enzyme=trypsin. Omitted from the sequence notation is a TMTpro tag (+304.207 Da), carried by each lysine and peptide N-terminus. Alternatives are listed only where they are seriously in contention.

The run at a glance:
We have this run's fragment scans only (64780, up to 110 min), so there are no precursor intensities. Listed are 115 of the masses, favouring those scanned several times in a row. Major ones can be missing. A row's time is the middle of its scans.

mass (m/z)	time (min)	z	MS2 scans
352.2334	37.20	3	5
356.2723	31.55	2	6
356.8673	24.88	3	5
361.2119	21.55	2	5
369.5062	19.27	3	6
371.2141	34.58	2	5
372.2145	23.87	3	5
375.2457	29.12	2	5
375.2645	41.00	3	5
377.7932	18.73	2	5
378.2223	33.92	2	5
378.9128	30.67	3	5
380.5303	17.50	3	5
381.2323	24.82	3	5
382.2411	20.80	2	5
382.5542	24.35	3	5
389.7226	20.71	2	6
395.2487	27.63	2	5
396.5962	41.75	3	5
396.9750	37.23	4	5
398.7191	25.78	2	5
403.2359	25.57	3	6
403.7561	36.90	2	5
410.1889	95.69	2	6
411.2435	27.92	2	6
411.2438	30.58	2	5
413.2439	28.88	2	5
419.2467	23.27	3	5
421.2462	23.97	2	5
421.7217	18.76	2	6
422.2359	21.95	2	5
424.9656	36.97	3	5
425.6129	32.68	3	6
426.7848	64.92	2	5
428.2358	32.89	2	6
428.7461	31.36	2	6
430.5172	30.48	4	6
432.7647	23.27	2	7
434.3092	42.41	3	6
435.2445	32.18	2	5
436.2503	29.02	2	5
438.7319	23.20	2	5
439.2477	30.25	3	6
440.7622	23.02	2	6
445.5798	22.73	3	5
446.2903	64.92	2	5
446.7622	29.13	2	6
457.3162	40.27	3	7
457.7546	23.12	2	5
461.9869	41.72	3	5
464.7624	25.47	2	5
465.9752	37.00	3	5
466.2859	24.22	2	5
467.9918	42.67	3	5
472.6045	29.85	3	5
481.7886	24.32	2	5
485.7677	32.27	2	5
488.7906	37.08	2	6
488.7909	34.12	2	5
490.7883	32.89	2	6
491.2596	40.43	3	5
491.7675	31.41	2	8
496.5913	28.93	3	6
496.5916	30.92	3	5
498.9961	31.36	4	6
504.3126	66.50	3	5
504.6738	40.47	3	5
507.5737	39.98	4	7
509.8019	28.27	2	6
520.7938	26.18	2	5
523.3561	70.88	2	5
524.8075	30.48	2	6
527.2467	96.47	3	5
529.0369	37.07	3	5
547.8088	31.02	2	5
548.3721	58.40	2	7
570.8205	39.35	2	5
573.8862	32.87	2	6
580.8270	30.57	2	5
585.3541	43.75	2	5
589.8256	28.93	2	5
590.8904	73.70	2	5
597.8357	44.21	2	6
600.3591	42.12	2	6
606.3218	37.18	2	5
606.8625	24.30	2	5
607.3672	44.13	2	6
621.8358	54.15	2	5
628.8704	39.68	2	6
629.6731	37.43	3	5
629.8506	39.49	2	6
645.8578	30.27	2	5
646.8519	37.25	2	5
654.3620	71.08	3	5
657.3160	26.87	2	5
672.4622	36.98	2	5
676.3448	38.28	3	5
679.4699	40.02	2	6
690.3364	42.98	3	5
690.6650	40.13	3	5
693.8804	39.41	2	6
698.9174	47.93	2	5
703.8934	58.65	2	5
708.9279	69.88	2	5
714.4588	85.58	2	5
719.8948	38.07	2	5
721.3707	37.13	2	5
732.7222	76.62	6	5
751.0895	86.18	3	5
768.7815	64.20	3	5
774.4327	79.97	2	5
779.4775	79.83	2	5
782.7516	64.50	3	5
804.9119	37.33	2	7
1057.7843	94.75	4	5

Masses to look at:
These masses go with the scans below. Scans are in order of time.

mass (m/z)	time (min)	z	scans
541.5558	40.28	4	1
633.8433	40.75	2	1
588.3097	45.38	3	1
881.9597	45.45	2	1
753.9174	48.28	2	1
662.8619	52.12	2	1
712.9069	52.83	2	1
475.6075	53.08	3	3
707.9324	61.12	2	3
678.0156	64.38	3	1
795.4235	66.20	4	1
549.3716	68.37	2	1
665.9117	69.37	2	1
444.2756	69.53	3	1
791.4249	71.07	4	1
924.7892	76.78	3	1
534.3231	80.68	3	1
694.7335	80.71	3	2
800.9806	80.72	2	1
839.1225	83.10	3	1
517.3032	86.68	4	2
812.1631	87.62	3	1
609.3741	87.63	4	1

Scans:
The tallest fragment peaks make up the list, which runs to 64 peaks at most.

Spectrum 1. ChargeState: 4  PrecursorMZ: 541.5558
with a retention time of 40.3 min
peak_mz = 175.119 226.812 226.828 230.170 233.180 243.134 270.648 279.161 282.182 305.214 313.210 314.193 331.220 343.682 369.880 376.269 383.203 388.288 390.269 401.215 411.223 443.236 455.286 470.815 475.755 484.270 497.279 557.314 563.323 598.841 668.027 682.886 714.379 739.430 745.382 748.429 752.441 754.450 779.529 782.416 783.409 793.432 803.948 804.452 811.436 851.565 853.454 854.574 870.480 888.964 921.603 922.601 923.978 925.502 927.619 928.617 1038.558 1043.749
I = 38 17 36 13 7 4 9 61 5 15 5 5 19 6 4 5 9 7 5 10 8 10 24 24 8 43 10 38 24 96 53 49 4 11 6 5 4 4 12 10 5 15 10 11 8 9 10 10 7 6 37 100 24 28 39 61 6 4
Putative IDs:
1. GKDESAPALEPERR (confidence 99%)
Matched peaks:
b6(2+)	598.841
y4(2+)	279.161
b8(2+)	682.886
y8(2+)	484.270
y1	175.119
y4	557.314
b5(2+)	563.323
b3(2+)	455.286
y2	331.220
intact tag	305.214
b9(2+)	739.430
b10(2+) M+1	804.452
y6-NH3	782.416
y7-NH3	853.454
b10(2+)	803.948
y3-NH3	443.236
y4-NH3(2+)	270.648
int(PER)	383.203
y8-NH3(2+)	475.755
int(PALE)	411.223
y7	870.480
y9	1038.558
y5(2+)	343.682
y2-NH3	314.193
int(PAL)	282.182
y2-H2O	313.210
int(LE)	243.134

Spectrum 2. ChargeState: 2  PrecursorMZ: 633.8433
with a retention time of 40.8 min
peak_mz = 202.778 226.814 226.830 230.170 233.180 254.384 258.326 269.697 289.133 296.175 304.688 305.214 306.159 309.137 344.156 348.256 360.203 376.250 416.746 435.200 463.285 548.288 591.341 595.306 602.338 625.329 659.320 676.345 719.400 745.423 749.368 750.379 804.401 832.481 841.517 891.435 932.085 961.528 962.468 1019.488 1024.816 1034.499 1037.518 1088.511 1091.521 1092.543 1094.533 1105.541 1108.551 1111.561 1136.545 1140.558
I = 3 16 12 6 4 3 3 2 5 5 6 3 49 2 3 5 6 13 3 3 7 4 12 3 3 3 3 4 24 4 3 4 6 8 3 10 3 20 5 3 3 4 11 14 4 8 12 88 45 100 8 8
Putative IDs:
1. ASQQLEMR (confidence 99%)
Matched peaks:
y2	306.159
b4	719.400
b6	961.528
b1	376.250
b3	591.341
y7	891.435
b5	832.481
b2	463.285
y6	804.401
a1	348.256
y2-NH3	289.133
y5	676.345
y4	548.288
y3	435.200
y5-NH3	659.320
int(SQQ)	344.156
precursor-NH3(2+)	625.329
intact tag	305.214

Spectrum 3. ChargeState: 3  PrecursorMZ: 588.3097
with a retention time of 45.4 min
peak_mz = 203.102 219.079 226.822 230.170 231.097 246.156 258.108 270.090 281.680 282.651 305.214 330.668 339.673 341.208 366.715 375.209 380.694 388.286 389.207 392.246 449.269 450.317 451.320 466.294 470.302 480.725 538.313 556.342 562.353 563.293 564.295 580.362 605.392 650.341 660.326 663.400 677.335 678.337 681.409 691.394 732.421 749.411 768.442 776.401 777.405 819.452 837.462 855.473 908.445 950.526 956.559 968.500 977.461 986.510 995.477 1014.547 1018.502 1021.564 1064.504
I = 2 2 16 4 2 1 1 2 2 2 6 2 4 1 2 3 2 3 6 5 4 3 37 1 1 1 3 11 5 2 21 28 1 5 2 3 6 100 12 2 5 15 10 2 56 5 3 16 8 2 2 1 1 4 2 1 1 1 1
Putative IDs:
1. SGDNVMSSTEK (confidence 99%)
Matched peaks:
b4	678.337
b5	777.405
y1	451.320
y2	580.362
b3	564.295
y5	855.473
a5	749.411
y3	681.409
y4	768.442
b6	908.445
intact tag	305.214
y10-H2O(2+)	677.335
b1	392.246
y2-H2O	562.353
a4	650.341
b2	449.269
y6	986.510
y5-H2O	837.462
y3-H2O	663.400
int(MS)	219.079
int(TE-CO)	203.102
b4-H2O	660.326
b7	995.477
int(TE)	231.097
y2-H2O(2+)	281.680
y3(2+)	341.208
b8-H2O	1064.504
y6-H2O	968.500
b7-H2O	977.461

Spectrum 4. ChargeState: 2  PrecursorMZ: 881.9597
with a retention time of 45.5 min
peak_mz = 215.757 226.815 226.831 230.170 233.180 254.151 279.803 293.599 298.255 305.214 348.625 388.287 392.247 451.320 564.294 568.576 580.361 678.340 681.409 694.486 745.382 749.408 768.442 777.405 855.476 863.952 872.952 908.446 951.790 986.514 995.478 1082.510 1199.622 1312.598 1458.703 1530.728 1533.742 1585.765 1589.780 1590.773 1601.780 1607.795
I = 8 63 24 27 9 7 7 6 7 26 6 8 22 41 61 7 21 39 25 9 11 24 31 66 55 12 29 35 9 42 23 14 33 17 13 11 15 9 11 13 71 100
Same neutral mass as scan 3, at another charge and at about the same time. Shared peaks include scan 3's b6, b7, y1, y2, y3, y4, y5 and y6.
Putative IDs:
1. SGDNVMSSTEK (confidence 99%)
Matched peaks:
b5	777.405
b3	564.294
y5	855.476
y6	986.514
y1	451.320
b4	678.340
b6	908.446
y8	1199.622
y4	768.442
precursor-H2O(2+)	872.952
intact tag	305.214
y3	681.409
a5	749.408
b7	995.478
b1	392.247
y2	580.361
b10	1312.598
b8	1082.510

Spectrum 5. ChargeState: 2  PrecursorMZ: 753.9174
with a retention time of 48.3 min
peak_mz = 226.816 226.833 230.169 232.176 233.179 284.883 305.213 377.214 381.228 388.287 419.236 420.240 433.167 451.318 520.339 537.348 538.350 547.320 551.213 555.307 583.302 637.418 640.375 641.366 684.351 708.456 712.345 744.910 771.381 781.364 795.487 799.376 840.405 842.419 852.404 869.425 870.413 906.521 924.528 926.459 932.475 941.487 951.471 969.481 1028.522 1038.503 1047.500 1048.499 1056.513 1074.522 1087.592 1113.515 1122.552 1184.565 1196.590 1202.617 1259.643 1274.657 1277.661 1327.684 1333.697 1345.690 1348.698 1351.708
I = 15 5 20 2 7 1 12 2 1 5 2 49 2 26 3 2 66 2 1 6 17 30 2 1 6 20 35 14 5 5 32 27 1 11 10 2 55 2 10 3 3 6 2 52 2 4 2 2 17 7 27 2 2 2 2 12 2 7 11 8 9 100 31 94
Putative IDs:
1. DYESAVSK (confidence 99%)
Matched peaks:
y2	538.350
b5	870.413
b6	969.481
b1	420.240
b3	712.345
y5	795.487
y3	637.418
b4	799.376
y7	1087.592
y1	451.318
y4	708.456
b7	1056.513
b2	583.302
precursor-H2O(2+)	744.910
intact tag	305.213
a5	842.419
y6	924.528
b5-H2O	852.404
a3	684.351
a6	941.487
a2	555.307
a4	771.381
b4-H2O	781.364
b7-H2O	1038.503
y2-H2O	520.339
a7	1028.522
b6-H2O	951.471
y6-H2O	906.521

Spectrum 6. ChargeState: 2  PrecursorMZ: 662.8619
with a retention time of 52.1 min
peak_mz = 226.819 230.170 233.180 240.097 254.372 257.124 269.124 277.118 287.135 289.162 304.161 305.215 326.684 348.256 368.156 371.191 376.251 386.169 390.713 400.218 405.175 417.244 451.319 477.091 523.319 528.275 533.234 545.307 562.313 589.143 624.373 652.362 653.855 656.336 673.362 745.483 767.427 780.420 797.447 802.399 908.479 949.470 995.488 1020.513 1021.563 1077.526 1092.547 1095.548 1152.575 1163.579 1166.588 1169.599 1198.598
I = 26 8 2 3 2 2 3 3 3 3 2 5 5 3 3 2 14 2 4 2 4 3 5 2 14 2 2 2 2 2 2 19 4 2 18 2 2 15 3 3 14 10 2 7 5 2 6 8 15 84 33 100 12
Putative IDs:
1. AFEQQLER (confidence 99%)
Matched peaks:
b3	652.362
y5	673.362
b4	780.420
b5	908.479
b2	523.319
b1	376.251
y7	949.470
b6	1021.563
intact tag	305.215
precursor-H2O(2+)	653.855
int(FEQ)	405.175
y3	417.244
y6	802.399
y2-NH3	287.135
a1	348.256
int(EQQ-H2O)	368.156
y4-NH3	528.275
int(QLE)	371.191
y4	545.307
int(FEQQ)	533.234
y3-NH3	400.218
y2	304.161
int(EQQ)	386.169
y5-NH3	656.336

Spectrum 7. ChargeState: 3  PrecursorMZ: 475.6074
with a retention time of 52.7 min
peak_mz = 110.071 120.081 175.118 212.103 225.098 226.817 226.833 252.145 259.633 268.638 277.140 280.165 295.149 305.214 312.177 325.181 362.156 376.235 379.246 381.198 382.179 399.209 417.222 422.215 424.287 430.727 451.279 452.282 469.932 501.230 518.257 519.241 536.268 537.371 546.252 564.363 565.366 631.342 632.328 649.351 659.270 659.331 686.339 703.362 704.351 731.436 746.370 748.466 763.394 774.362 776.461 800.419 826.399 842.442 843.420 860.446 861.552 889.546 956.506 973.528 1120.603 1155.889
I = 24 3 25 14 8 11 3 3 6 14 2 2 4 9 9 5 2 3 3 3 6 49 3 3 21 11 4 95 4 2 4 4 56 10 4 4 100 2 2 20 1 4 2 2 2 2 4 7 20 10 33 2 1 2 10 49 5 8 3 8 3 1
Putative IDs:
1. FLPNLHSHR (confidence 99%)
Matched peaks:
b2	565.366
b1	452.282
y4	536.268
y3	399.209
y7	860.446
b4	776.461
y1	175.118
immonium H	110.071
a1	424.287
y6	763.394
y5	649.351
int(PN)	212.103
y4(2+)	268.638
y7(2+)	430.727
y7-NH3	843.420
a2	537.371
y2	312.177
intact tag	305.214
b5	889.546
y8	973.528
int(HS)	225.098
a4	748.466
y3-NH3	382.179
y4-H2O(2+)	259.633
y5(2+)	325.181
a5	861.552
y6-NH3	746.370
y4-NH3	519.241
y4-H2O	518.257
y2-NH3	295.149
precursor-NH3(3+)	469.932
immonium F	120.081
y7-NH3(2+)	422.215
y8-NH3	956.506
y3-H2O	381.198
y7-H2O	842.442
y5-H2O	631.342
int(HSH)	362.156
y5-NH3	632.328
int(PNLHSH)	686.339

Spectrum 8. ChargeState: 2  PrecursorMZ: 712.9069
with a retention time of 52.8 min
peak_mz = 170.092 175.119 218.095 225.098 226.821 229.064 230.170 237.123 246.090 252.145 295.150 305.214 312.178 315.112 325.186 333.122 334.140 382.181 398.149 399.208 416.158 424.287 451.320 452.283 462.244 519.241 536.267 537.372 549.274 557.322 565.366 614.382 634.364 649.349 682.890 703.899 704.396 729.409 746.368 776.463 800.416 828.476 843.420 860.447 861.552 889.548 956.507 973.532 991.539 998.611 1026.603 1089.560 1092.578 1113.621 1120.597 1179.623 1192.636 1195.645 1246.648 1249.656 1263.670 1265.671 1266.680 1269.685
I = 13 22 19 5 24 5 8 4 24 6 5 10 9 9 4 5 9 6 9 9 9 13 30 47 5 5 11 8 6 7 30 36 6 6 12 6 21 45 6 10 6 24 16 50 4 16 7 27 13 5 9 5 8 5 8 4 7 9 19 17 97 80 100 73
Same neutral mass as scan 7, in a different charge state and at about the same time. Shared peaks include scan 7's b5, y1, y2, y3, y4, y5, y7 and y8.
Putative IDs:
1. FLPNLHSHR (confidence 99%)
Matched peaks:
y7	860.447
b1	452.283
b2	565.366
y8	973.532
y1	175.119
precursor-NH3(2+)	704.396
y7-NH3	843.420
b5	889.548
a1	424.287
y4	536.267
b4	776.463
intact tag	305.214
y3	399.208
b6	1026.603
y2	312.178
a2	537.372
b7(2+)	557.322
y8-NH3	956.507
y6-NH3	746.368
int(PNLHS)	549.274
y5	649.349
y3-NH3	382.181
precursor-H2O(2+)	703.899
int(PNLH)	462.244
y4-NH3	519.241
a6	998.611
y2-NH3	295.150
a5	861.552
int(LPN)	325.186

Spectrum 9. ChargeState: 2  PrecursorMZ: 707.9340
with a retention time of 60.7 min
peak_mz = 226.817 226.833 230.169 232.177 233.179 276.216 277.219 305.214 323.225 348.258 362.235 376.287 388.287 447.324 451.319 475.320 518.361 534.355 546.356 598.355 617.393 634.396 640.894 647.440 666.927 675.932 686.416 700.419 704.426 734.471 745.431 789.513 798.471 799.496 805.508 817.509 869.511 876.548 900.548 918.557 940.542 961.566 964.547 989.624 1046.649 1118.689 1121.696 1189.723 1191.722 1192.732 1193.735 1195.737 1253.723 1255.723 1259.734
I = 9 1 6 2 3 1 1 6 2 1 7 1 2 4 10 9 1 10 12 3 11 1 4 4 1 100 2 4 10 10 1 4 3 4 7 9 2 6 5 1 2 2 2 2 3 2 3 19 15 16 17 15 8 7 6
Putative IDs:
1. GLAASLM(+15.99)K (confidence 99%)
Matched peaks:
precursor-CH4SO(2+)	675.932
b3	546.356
b4	617.393
y1	451.319
b5	704.426
y2-CH4SO	534.355
y4-CH4SO	734.471
b2	475.320
b6	817.509
b1	362.235
y5-CH4SO	805.508
y6-CH4SO	876.548
intact tag	305.214
b7-CH4SO	900.548
b6-H2O	799.496
a2	447.324
y3-CH4SO	647.440
a6	789.513
y4	798.471
y2	598.355
y5	869.511
y7-CH4SO	989.624
b5-H2O	686.416
y6	940.542
b7	964.547
a3	518.361

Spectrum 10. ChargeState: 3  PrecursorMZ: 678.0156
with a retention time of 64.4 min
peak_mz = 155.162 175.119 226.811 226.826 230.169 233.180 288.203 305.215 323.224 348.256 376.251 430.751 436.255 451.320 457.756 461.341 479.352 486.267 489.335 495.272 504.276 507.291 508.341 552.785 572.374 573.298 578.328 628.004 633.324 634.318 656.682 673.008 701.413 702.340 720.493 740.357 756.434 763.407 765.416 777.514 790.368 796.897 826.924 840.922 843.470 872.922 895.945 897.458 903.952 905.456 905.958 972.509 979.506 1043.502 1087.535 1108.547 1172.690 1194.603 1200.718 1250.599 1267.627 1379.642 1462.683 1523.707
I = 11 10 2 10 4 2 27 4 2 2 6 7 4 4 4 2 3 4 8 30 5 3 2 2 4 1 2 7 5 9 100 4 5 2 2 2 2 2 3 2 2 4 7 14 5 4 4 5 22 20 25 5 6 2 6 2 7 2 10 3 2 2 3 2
Putative IDs:
1. ALM(+15.99)EYDESLRSELR (confidence 99%)
Matched peaks:
precursor-CH4SO(3+)	656.682
y8(2+)	495.272
y2	288.203
y1	175.119
y10(2+)	634.318
b2	489.335
y7(2+)	430.751
b6-CH4SO	979.506
y9-NH3	1087.535
b1	376.251
b4-CH4SO	701.413
y4	504.276
y7-NH3	843.470
y8-NH3	972.509
b12(2+)	872.922
y4-H2O	486.267
b3-CH4SO	572.374
intact tag	305.215
b4	765.416
y10-NH3	1250.599
y6-NH3	756.434
a2	461.341
y9(2+)	552.785
y11-NH3	1379.642
b6	1043.502
a1	348.256
b7-CH4SO	1108.547
y10	1267.627

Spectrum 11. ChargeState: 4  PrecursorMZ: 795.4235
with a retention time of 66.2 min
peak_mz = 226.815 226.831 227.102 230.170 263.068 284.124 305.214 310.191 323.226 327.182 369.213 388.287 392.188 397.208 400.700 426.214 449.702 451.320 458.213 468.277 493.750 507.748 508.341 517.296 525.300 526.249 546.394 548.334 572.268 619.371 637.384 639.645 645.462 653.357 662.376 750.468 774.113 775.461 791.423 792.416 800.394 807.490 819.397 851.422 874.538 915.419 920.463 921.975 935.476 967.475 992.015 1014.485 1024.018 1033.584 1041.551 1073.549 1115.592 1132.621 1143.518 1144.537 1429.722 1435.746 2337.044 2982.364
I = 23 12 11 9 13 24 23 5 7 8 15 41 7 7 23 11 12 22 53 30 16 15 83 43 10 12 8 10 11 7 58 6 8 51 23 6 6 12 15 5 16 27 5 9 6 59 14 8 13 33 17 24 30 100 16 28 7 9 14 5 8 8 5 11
Putative IDs:
1. YGQM(+15.99)DVEENDKLVPEGIEGK (confidence 99%)
Matched peaks:
y7	1033.584
y2	508.341
b5	915.419
y3	637.384
b3	653.357
y7(2+)	517.296
b11(2+)	967.475
b12(2+)	1024.018
b1	468.277
b13(2+)	1073.549
y5	807.490
int(PEG)	284.124
b6	1014.485
intact tag	305.214
int(NDK)	662.376
y1	451.320
b4	800.394
int(ENDK)	791.423
int(M(+15.99)D)	263.068
int(PEGIE)	526.249
int(NDKL)	775.461
int(PE)	227.102
int(DK)	548.334
b2	525.300
b5-CH4SO	851.422
int(KL)	546.394
int(KLV)	645.462
int(PEGI)	397.208
y3-H2O	619.371
y4	750.468
y3-H2O(2+)	310.191

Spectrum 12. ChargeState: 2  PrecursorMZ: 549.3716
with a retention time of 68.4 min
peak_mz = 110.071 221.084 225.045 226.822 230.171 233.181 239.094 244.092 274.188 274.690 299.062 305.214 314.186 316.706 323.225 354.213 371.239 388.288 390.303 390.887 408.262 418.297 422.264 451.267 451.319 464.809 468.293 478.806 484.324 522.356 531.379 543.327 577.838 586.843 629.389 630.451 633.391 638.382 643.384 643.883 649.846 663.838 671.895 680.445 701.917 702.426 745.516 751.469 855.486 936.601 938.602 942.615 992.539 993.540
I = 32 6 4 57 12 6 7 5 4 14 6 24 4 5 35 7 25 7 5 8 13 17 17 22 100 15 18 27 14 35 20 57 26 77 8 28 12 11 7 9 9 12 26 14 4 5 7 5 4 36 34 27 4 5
Putative IDs:
1. ILVPPVR (confidence 98%)
Matched peaks:
b3	630.451
y3	371.239
intact tag	305.214
y4-NH3	451.267
b2	531.379
y4	468.293
b1	418.297
y6	680.445
y3-NH3	354.213
a1	390.303
y2	274.188

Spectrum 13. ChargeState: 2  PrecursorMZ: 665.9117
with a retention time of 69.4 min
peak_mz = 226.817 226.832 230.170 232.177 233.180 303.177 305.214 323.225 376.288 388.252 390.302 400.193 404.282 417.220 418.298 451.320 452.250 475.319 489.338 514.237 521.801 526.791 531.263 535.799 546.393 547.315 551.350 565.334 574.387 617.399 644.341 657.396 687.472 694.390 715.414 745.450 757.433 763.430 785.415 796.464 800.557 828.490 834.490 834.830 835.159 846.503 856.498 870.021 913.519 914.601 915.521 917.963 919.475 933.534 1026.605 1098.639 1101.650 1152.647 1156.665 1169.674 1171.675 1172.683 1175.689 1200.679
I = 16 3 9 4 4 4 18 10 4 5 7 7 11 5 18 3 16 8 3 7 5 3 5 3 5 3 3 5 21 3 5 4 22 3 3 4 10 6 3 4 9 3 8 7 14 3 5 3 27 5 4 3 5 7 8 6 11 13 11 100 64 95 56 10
Putative IDs:
1. LGVLLNNQR (confidence 99%)
Matched peaks:
y8	913.519
b4	687.472
b3	574.387
b1	418.298
intact tag	305.214
y6	757.433
b5	800.557
b2	475.319
a1	390.302
y4-NH3	514.237
y3-NH3	400.193
y3	417.220
y5	644.341
a3	546.393
b6	914.601
y7	856.498
y4	531.263
precursor-NH3(2+)	657.396
y2	303.177

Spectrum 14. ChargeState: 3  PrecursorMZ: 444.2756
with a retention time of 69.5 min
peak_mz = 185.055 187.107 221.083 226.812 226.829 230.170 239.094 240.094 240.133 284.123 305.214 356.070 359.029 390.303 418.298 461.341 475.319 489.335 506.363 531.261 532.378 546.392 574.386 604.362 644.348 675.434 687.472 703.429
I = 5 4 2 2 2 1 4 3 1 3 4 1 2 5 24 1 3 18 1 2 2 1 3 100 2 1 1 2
The same neutral mass as scan 13, in a different charge state and at about the same time. Shared peaks include scan 13's b1, b2, b3, b4, y4 and y5.
Putative IDs:
1. LGVLLNNQR (confidence 99%)
Matched peaks:
b1	418.298
a1	390.303
intact tag	305.214
b2	475.319
b3	574.386
y4	531.261
y5	644.348
a3	546.392
b4	687.472

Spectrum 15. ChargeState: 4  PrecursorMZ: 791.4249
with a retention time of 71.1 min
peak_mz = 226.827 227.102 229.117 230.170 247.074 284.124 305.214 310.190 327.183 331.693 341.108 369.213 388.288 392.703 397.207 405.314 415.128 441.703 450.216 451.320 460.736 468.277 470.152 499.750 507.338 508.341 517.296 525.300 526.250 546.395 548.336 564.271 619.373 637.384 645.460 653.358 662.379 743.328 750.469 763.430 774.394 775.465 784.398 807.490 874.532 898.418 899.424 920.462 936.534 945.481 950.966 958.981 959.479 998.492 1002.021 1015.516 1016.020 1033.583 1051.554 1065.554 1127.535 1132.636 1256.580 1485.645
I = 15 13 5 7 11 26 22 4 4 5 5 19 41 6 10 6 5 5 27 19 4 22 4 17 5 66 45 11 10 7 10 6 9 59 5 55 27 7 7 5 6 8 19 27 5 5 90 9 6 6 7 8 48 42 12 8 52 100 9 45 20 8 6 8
Relative to scan 11, the neutral mass is about 15.99 Da lighter. Shared peaks include that scan's b3, y1, y2, y3, y4, y5, y7 and y7(2+). Moved by the same mass, divided by the ion's charge: scan 11's b4 to 784.398, b5 to 899.424, b6 to 998.492, b11(2+) to 959.479, b12(2+) to 1016.020.
Putative IDs:
1. YGQMDVEENDKLVPEGIEGK (confidence 99%)
Matched peaks:
y7	1033.583
b5	899.424
y2	508.341
y3	637.384
b3	653.358
b12(2+)	1016.020
b11(2+)	959.479
b13(2+)	1065.554
y7(2+)	517.296
b6	998.492
int(NDK)	662.379
y5	807.490
int(PEG)	284.124
b1	468.277
intact tag	305.214
b7	1127.535
b4	784.398
y1	451.320
int(PE)	227.102
int(MD)	247.074
b2	525.300
int(PEGIE)	526.250
int(PEGI)	397.207
int(DK)	548.336
y3-H2O	619.373
int(NDKL)	775.465
b10	1485.645
y4	750.469
b11-NH3(2+)	950.966
int(KL)	546.395
y6	936.534
b8	1256.580
int(KLV)	645.460
int(VE)	229.117
y3-H2O(2+)	310.190

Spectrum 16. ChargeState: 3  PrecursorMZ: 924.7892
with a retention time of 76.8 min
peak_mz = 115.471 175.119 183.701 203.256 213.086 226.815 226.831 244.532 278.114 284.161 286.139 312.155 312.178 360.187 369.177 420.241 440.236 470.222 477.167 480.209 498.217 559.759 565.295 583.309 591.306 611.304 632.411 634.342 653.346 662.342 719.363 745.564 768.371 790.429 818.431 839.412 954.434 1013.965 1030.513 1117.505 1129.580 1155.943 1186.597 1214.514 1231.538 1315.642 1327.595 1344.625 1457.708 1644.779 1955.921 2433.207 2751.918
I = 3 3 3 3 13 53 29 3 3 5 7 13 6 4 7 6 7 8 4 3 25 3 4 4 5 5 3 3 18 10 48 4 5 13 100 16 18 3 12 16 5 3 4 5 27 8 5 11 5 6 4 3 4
Putative IDs:
1. DNGAGVPDVGELLNYDADNVQHR (confidence 99%)
Matched peaks:
b6	818.431
b5	719.363
y10	1231.538
int(PDVGE)	498.217
y5	653.346
y8	954.434
y7	839.412
y9	1117.505
int(PD)	213.086
int(VPD)	312.155
b8	1030.513
y11	1344.625
b4	662.342
b11	1315.642
y3	440.236
int(GVPD)	369.177
int(VGE)	286.139
b1	420.241
y2	312.178
int(PDVGEL)	611.304
y6	768.371
y10-NH3	1214.514
y11-NH3	1327.595
y12	1457.708
b3	591.306
b9	1129.580
b10	1186.597
a4	634.342
y1	175.119
int(NY)	278.114

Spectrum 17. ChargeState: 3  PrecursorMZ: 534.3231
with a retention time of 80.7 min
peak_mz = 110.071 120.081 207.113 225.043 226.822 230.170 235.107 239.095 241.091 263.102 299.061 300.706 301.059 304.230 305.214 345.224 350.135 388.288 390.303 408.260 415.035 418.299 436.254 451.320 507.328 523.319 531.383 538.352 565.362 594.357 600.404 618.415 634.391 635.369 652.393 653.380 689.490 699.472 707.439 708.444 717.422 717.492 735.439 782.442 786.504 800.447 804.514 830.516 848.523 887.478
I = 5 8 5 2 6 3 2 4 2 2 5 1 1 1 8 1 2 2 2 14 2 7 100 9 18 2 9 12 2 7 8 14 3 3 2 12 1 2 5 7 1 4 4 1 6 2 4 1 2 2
Putative IDs:
1. FAALLESNK (confidence 90%)
Matched peaks:
y1	451.320
immonium F	120.081
intact tag	305.214
b3	594.357
b4	707.439
y3-NH3	635.369
b2	523.319
y3	652.393
y2	565.362

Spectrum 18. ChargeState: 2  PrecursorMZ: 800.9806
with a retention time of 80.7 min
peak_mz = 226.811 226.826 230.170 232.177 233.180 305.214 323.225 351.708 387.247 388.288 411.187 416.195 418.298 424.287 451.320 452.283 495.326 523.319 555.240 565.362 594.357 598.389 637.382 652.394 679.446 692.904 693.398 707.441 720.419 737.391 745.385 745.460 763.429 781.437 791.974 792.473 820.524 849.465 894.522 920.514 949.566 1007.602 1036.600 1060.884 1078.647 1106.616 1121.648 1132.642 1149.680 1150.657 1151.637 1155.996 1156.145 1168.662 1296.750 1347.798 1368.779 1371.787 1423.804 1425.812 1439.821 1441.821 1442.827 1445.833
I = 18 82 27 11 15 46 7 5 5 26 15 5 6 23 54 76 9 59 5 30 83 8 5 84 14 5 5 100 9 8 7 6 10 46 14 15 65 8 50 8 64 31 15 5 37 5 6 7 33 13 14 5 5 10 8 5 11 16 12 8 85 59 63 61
Same neutral mass as scan 17, at another charge and at about the same time. The peaks in common include scan 17's b2, b3, b4, y1, y2 and y3.
Putative IDs:
1. FAALLESNK (confidence 99%)
Matched peaks:
b4	707.441
y3	652.394
b3	594.357
b1	452.283
b5	820.524
b6	949.566
b2	523.319
y1	451.320
y5	894.522
y4	781.437
intact tag	305.214
y7	1078.647
y8	1149.680
y6	1007.602
y2	565.362
a1	424.287
precursor-NH3(2+)	792.473
b7	1036.600
a4	679.446
precursor-H2O(2+)	791.974
y4-H2O	763.429
a2	495.326

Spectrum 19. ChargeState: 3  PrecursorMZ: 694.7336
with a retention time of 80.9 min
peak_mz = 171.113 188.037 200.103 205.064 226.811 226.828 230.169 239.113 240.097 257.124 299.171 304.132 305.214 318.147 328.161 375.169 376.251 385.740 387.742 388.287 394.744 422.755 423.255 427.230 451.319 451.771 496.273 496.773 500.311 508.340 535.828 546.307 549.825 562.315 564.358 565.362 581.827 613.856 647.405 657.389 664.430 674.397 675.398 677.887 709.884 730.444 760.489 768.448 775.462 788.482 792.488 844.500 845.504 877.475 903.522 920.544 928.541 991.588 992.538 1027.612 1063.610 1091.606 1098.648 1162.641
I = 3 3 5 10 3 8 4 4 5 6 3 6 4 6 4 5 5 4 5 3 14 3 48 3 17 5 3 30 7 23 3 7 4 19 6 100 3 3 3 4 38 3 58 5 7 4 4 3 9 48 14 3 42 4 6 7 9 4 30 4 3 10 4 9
Putative IDs:
1. AGELIGM(+15.99)VAQQVGGK (confidence 99%)
Matched peaks:
y3	565.362
b4	675.398
b5	788.482
b6	845.504
y4	664.430
b7	992.538
y2	508.340
b3	562.315
y1	451.319
y5	792.488
b8	1091.606
int(GM(+15.99))	205.064
b7-CH4SO	928.541
b9	1162.641
y5-NH3	775.462
y6	920.544
int(GM(+15.99)V)	304.132
y6-NH3	903.522
int(IGM(+15.99))	318.147
int(QQ)	257.124
b1	376.251
int(GM(+15.99)VA)	375.169
int(AQ)	200.103
int(AQQ)	328.161
b8-CH4SO	1027.612
intact tag	305.214
y7	991.588
a5	760.489
b4-H2O	657.389
b9-CH4SO	1098.648
y4-NH3	647.405
int(VAQQ)	427.230
int(IG)	171.113
a8	1063.610
int(VAQ)	299.171

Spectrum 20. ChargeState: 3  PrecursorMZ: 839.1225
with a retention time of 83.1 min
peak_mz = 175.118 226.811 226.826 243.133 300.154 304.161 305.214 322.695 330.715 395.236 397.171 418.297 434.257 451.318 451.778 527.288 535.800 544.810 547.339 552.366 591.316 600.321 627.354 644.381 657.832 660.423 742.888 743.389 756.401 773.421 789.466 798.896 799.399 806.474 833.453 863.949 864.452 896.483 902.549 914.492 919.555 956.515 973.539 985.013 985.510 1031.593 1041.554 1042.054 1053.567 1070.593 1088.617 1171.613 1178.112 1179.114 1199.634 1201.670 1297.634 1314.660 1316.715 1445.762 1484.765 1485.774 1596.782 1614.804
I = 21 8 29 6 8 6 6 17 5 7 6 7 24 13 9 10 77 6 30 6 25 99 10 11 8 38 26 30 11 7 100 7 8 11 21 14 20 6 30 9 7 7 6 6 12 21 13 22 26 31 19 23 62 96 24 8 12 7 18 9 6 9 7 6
Putative IDs:
1. ELLEIEGLDEPTVEALRER (confidence 99%)
Matched peaks:
b4	789.466
y10(2+)	600.321
y9(2+)	535.800
b3	660.423
y9	1070.593
y13(2+) M+1	743.389
b2	547.339
b5	902.549
y9-NH3	1053.567
y13(2+)	742.888
y10-H2O(2+)	591.316
b1	434.257
y10	1199.634
y18(2+) M+1	1042.054
b6	1031.593
y1	175.118
precursor-NH3(3+)	833.453
y15(2+) M+1	864.452
b7	1088.617
b9	1316.715
y5(2+)	322.695
y15(2+)	863.949
y18(2+)	1041.554
y11-NH3	1297.634
y17(2+) M+1	985.510
y6-NH3	756.401
y5	644.381
y5-NH3	627.354
y9-NH3(2+)	527.288
b10	1445.762
y13 M+1	1485.774
y14-NH3(2+) M+1	799.399
int(IEG)	300.154
y11(2+)	657.832
y11	1314.660
y6	773.421
y14-NH3(2+)	798.896
y14-NH3	1596.782
y8-NH3	956.515
intact tag	305.214
y17(2+)	985.013
int(LE)	243.133
y13	1484.765
y2	304.161
y8	973.539

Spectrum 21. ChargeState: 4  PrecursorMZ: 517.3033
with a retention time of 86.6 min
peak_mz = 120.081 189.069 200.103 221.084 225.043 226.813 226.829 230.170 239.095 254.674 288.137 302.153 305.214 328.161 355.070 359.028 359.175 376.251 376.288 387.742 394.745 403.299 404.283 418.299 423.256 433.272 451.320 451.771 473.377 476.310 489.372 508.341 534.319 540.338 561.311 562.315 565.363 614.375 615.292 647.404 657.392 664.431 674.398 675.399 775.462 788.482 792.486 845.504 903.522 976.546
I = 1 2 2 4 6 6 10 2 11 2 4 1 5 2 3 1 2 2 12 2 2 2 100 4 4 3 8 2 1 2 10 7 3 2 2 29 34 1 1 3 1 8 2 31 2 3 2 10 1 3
Compared with scan 19, this peptide measures about 15.99 Da lighter. The peaks in common include scan 19's b4, b5, b6, y1, y2, y3, y4 and y5. Moved by the same mass: scan 19's b7 to 976.546.
Putative IDs:
1. AGELIGMVAQQVGGK (confidence 99%)
Matched peaks:
y3	565.363
b4	675.399
b3	562.315
b6	845.504
y4	664.431
y1	451.320
y2	508.341
intact tag	305.214
int(GMV)	288.137
b7	976.546
y4-NH3	647.404
b5	788.482
a3	534.319
b2	433.272
int(GMVA)	359.175
y5	792.486
y2(2+)	254.674
y5-NH3	775.462
int(AQQ)	328.161
b1	376.251
int(AQ)	200.103
int(GM)	189.069
b4-H2O	657.392
int(IGM)	302.153
y6-NH3	903.522

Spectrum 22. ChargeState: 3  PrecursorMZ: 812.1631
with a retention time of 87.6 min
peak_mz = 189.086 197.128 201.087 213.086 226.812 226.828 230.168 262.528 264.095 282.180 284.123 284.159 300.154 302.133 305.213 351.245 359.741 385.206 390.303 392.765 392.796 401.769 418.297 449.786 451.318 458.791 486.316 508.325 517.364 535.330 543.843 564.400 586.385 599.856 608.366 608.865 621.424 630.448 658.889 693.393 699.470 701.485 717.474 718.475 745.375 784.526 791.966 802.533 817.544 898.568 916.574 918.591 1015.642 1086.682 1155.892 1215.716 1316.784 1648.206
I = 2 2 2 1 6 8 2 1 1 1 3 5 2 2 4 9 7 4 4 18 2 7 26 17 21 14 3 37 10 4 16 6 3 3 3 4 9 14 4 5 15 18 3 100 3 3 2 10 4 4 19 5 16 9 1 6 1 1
Putative IDs:
1. IVLATNVAETSLTVPGIK (confidence 99%)
Matched peaks:
y4	718.475
b1	418.297
y1	451.318
b6	916.574
b4	701.485
b7	1015.642
b3	630.448
b2	517.364
b5	802.533
y3	621.424
b8	1086.682
y4(2+)	359.741
b9	1215.716
y2	564.400
y6	918.591
a1	390.303
b6-H2O	898.568
y5	817.544
intact tag	305.213
b5-H2O	784.526
int(AET-H2O)	284.123
int(AET)	302.133
int(VAE)	300.154
int(TS)	189.086
int(VP)	197.128
int(AE)	201.087

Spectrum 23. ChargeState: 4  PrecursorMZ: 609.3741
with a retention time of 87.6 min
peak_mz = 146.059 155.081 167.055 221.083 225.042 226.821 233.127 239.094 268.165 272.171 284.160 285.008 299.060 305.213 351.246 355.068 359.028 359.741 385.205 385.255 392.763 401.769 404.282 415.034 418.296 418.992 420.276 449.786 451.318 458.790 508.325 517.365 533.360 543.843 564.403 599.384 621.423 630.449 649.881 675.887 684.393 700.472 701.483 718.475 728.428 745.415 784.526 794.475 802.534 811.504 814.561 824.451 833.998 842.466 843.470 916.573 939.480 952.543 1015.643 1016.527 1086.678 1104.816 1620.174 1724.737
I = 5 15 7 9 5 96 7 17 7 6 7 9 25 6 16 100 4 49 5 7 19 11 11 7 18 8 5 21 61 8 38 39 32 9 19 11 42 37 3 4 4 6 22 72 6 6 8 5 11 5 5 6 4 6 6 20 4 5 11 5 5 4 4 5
Same neutral mass as scan 22, in a different charge state and at about the same time. Recurring here: scan 22's b6, b7, b8, y1, y2, y3, y4 and y4(2+).
Putative IDs:
1. IVLATNVAETSLTVPGIK (confidence 99%)
Matched peaks:
y4	718.475
y1	451.318
y4(2+)	359.741
y3	621.423
b2	517.365
b3	630.449
b4	701.483
b6	916.573
y2	564.403
b1	418.296
b5	802.534
b7	1015.643
b5-H2O	784.526
int(PGI)	268.165
intact tag	305.213
b8	1086.678

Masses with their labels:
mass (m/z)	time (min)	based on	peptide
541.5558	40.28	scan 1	GKDESAPALEPERR
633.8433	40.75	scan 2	ASQQLEMR
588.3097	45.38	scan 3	SGDNVMSSTEK
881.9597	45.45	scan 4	SGDNVMSSTEK
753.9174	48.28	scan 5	DYESAVSK
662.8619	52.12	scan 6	AFEQQLER
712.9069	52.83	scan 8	FLPNLHSHR
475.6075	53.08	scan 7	FLPNLHSHR
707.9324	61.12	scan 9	GLAASLM(+15.99)K
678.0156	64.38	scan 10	ALM(+15.99)EYDESLRSELR
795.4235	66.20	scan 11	YGQM(+15.99)DVEENDKLVPEGIEGK
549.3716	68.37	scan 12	ILVPPVR
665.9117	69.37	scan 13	LGVLLNNQR
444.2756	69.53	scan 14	LGVLLNNQR
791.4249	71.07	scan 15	YGQMDVEENDKLVPEGIEGK
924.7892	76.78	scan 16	DNGAGVPDVGELLNYDADNVQHR
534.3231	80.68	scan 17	FAALLESNK
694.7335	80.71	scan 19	AGELIGM(+15.99)VAQQVGGK
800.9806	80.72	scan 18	FAALLESNK
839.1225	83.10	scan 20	ELLEIEGLDEPTVEALRER
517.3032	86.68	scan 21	AGELIGMVAQQVGGK
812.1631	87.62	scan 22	IVLATNVAETSLTVPGIK
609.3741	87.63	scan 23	IVLATNVAETSLTVPGIK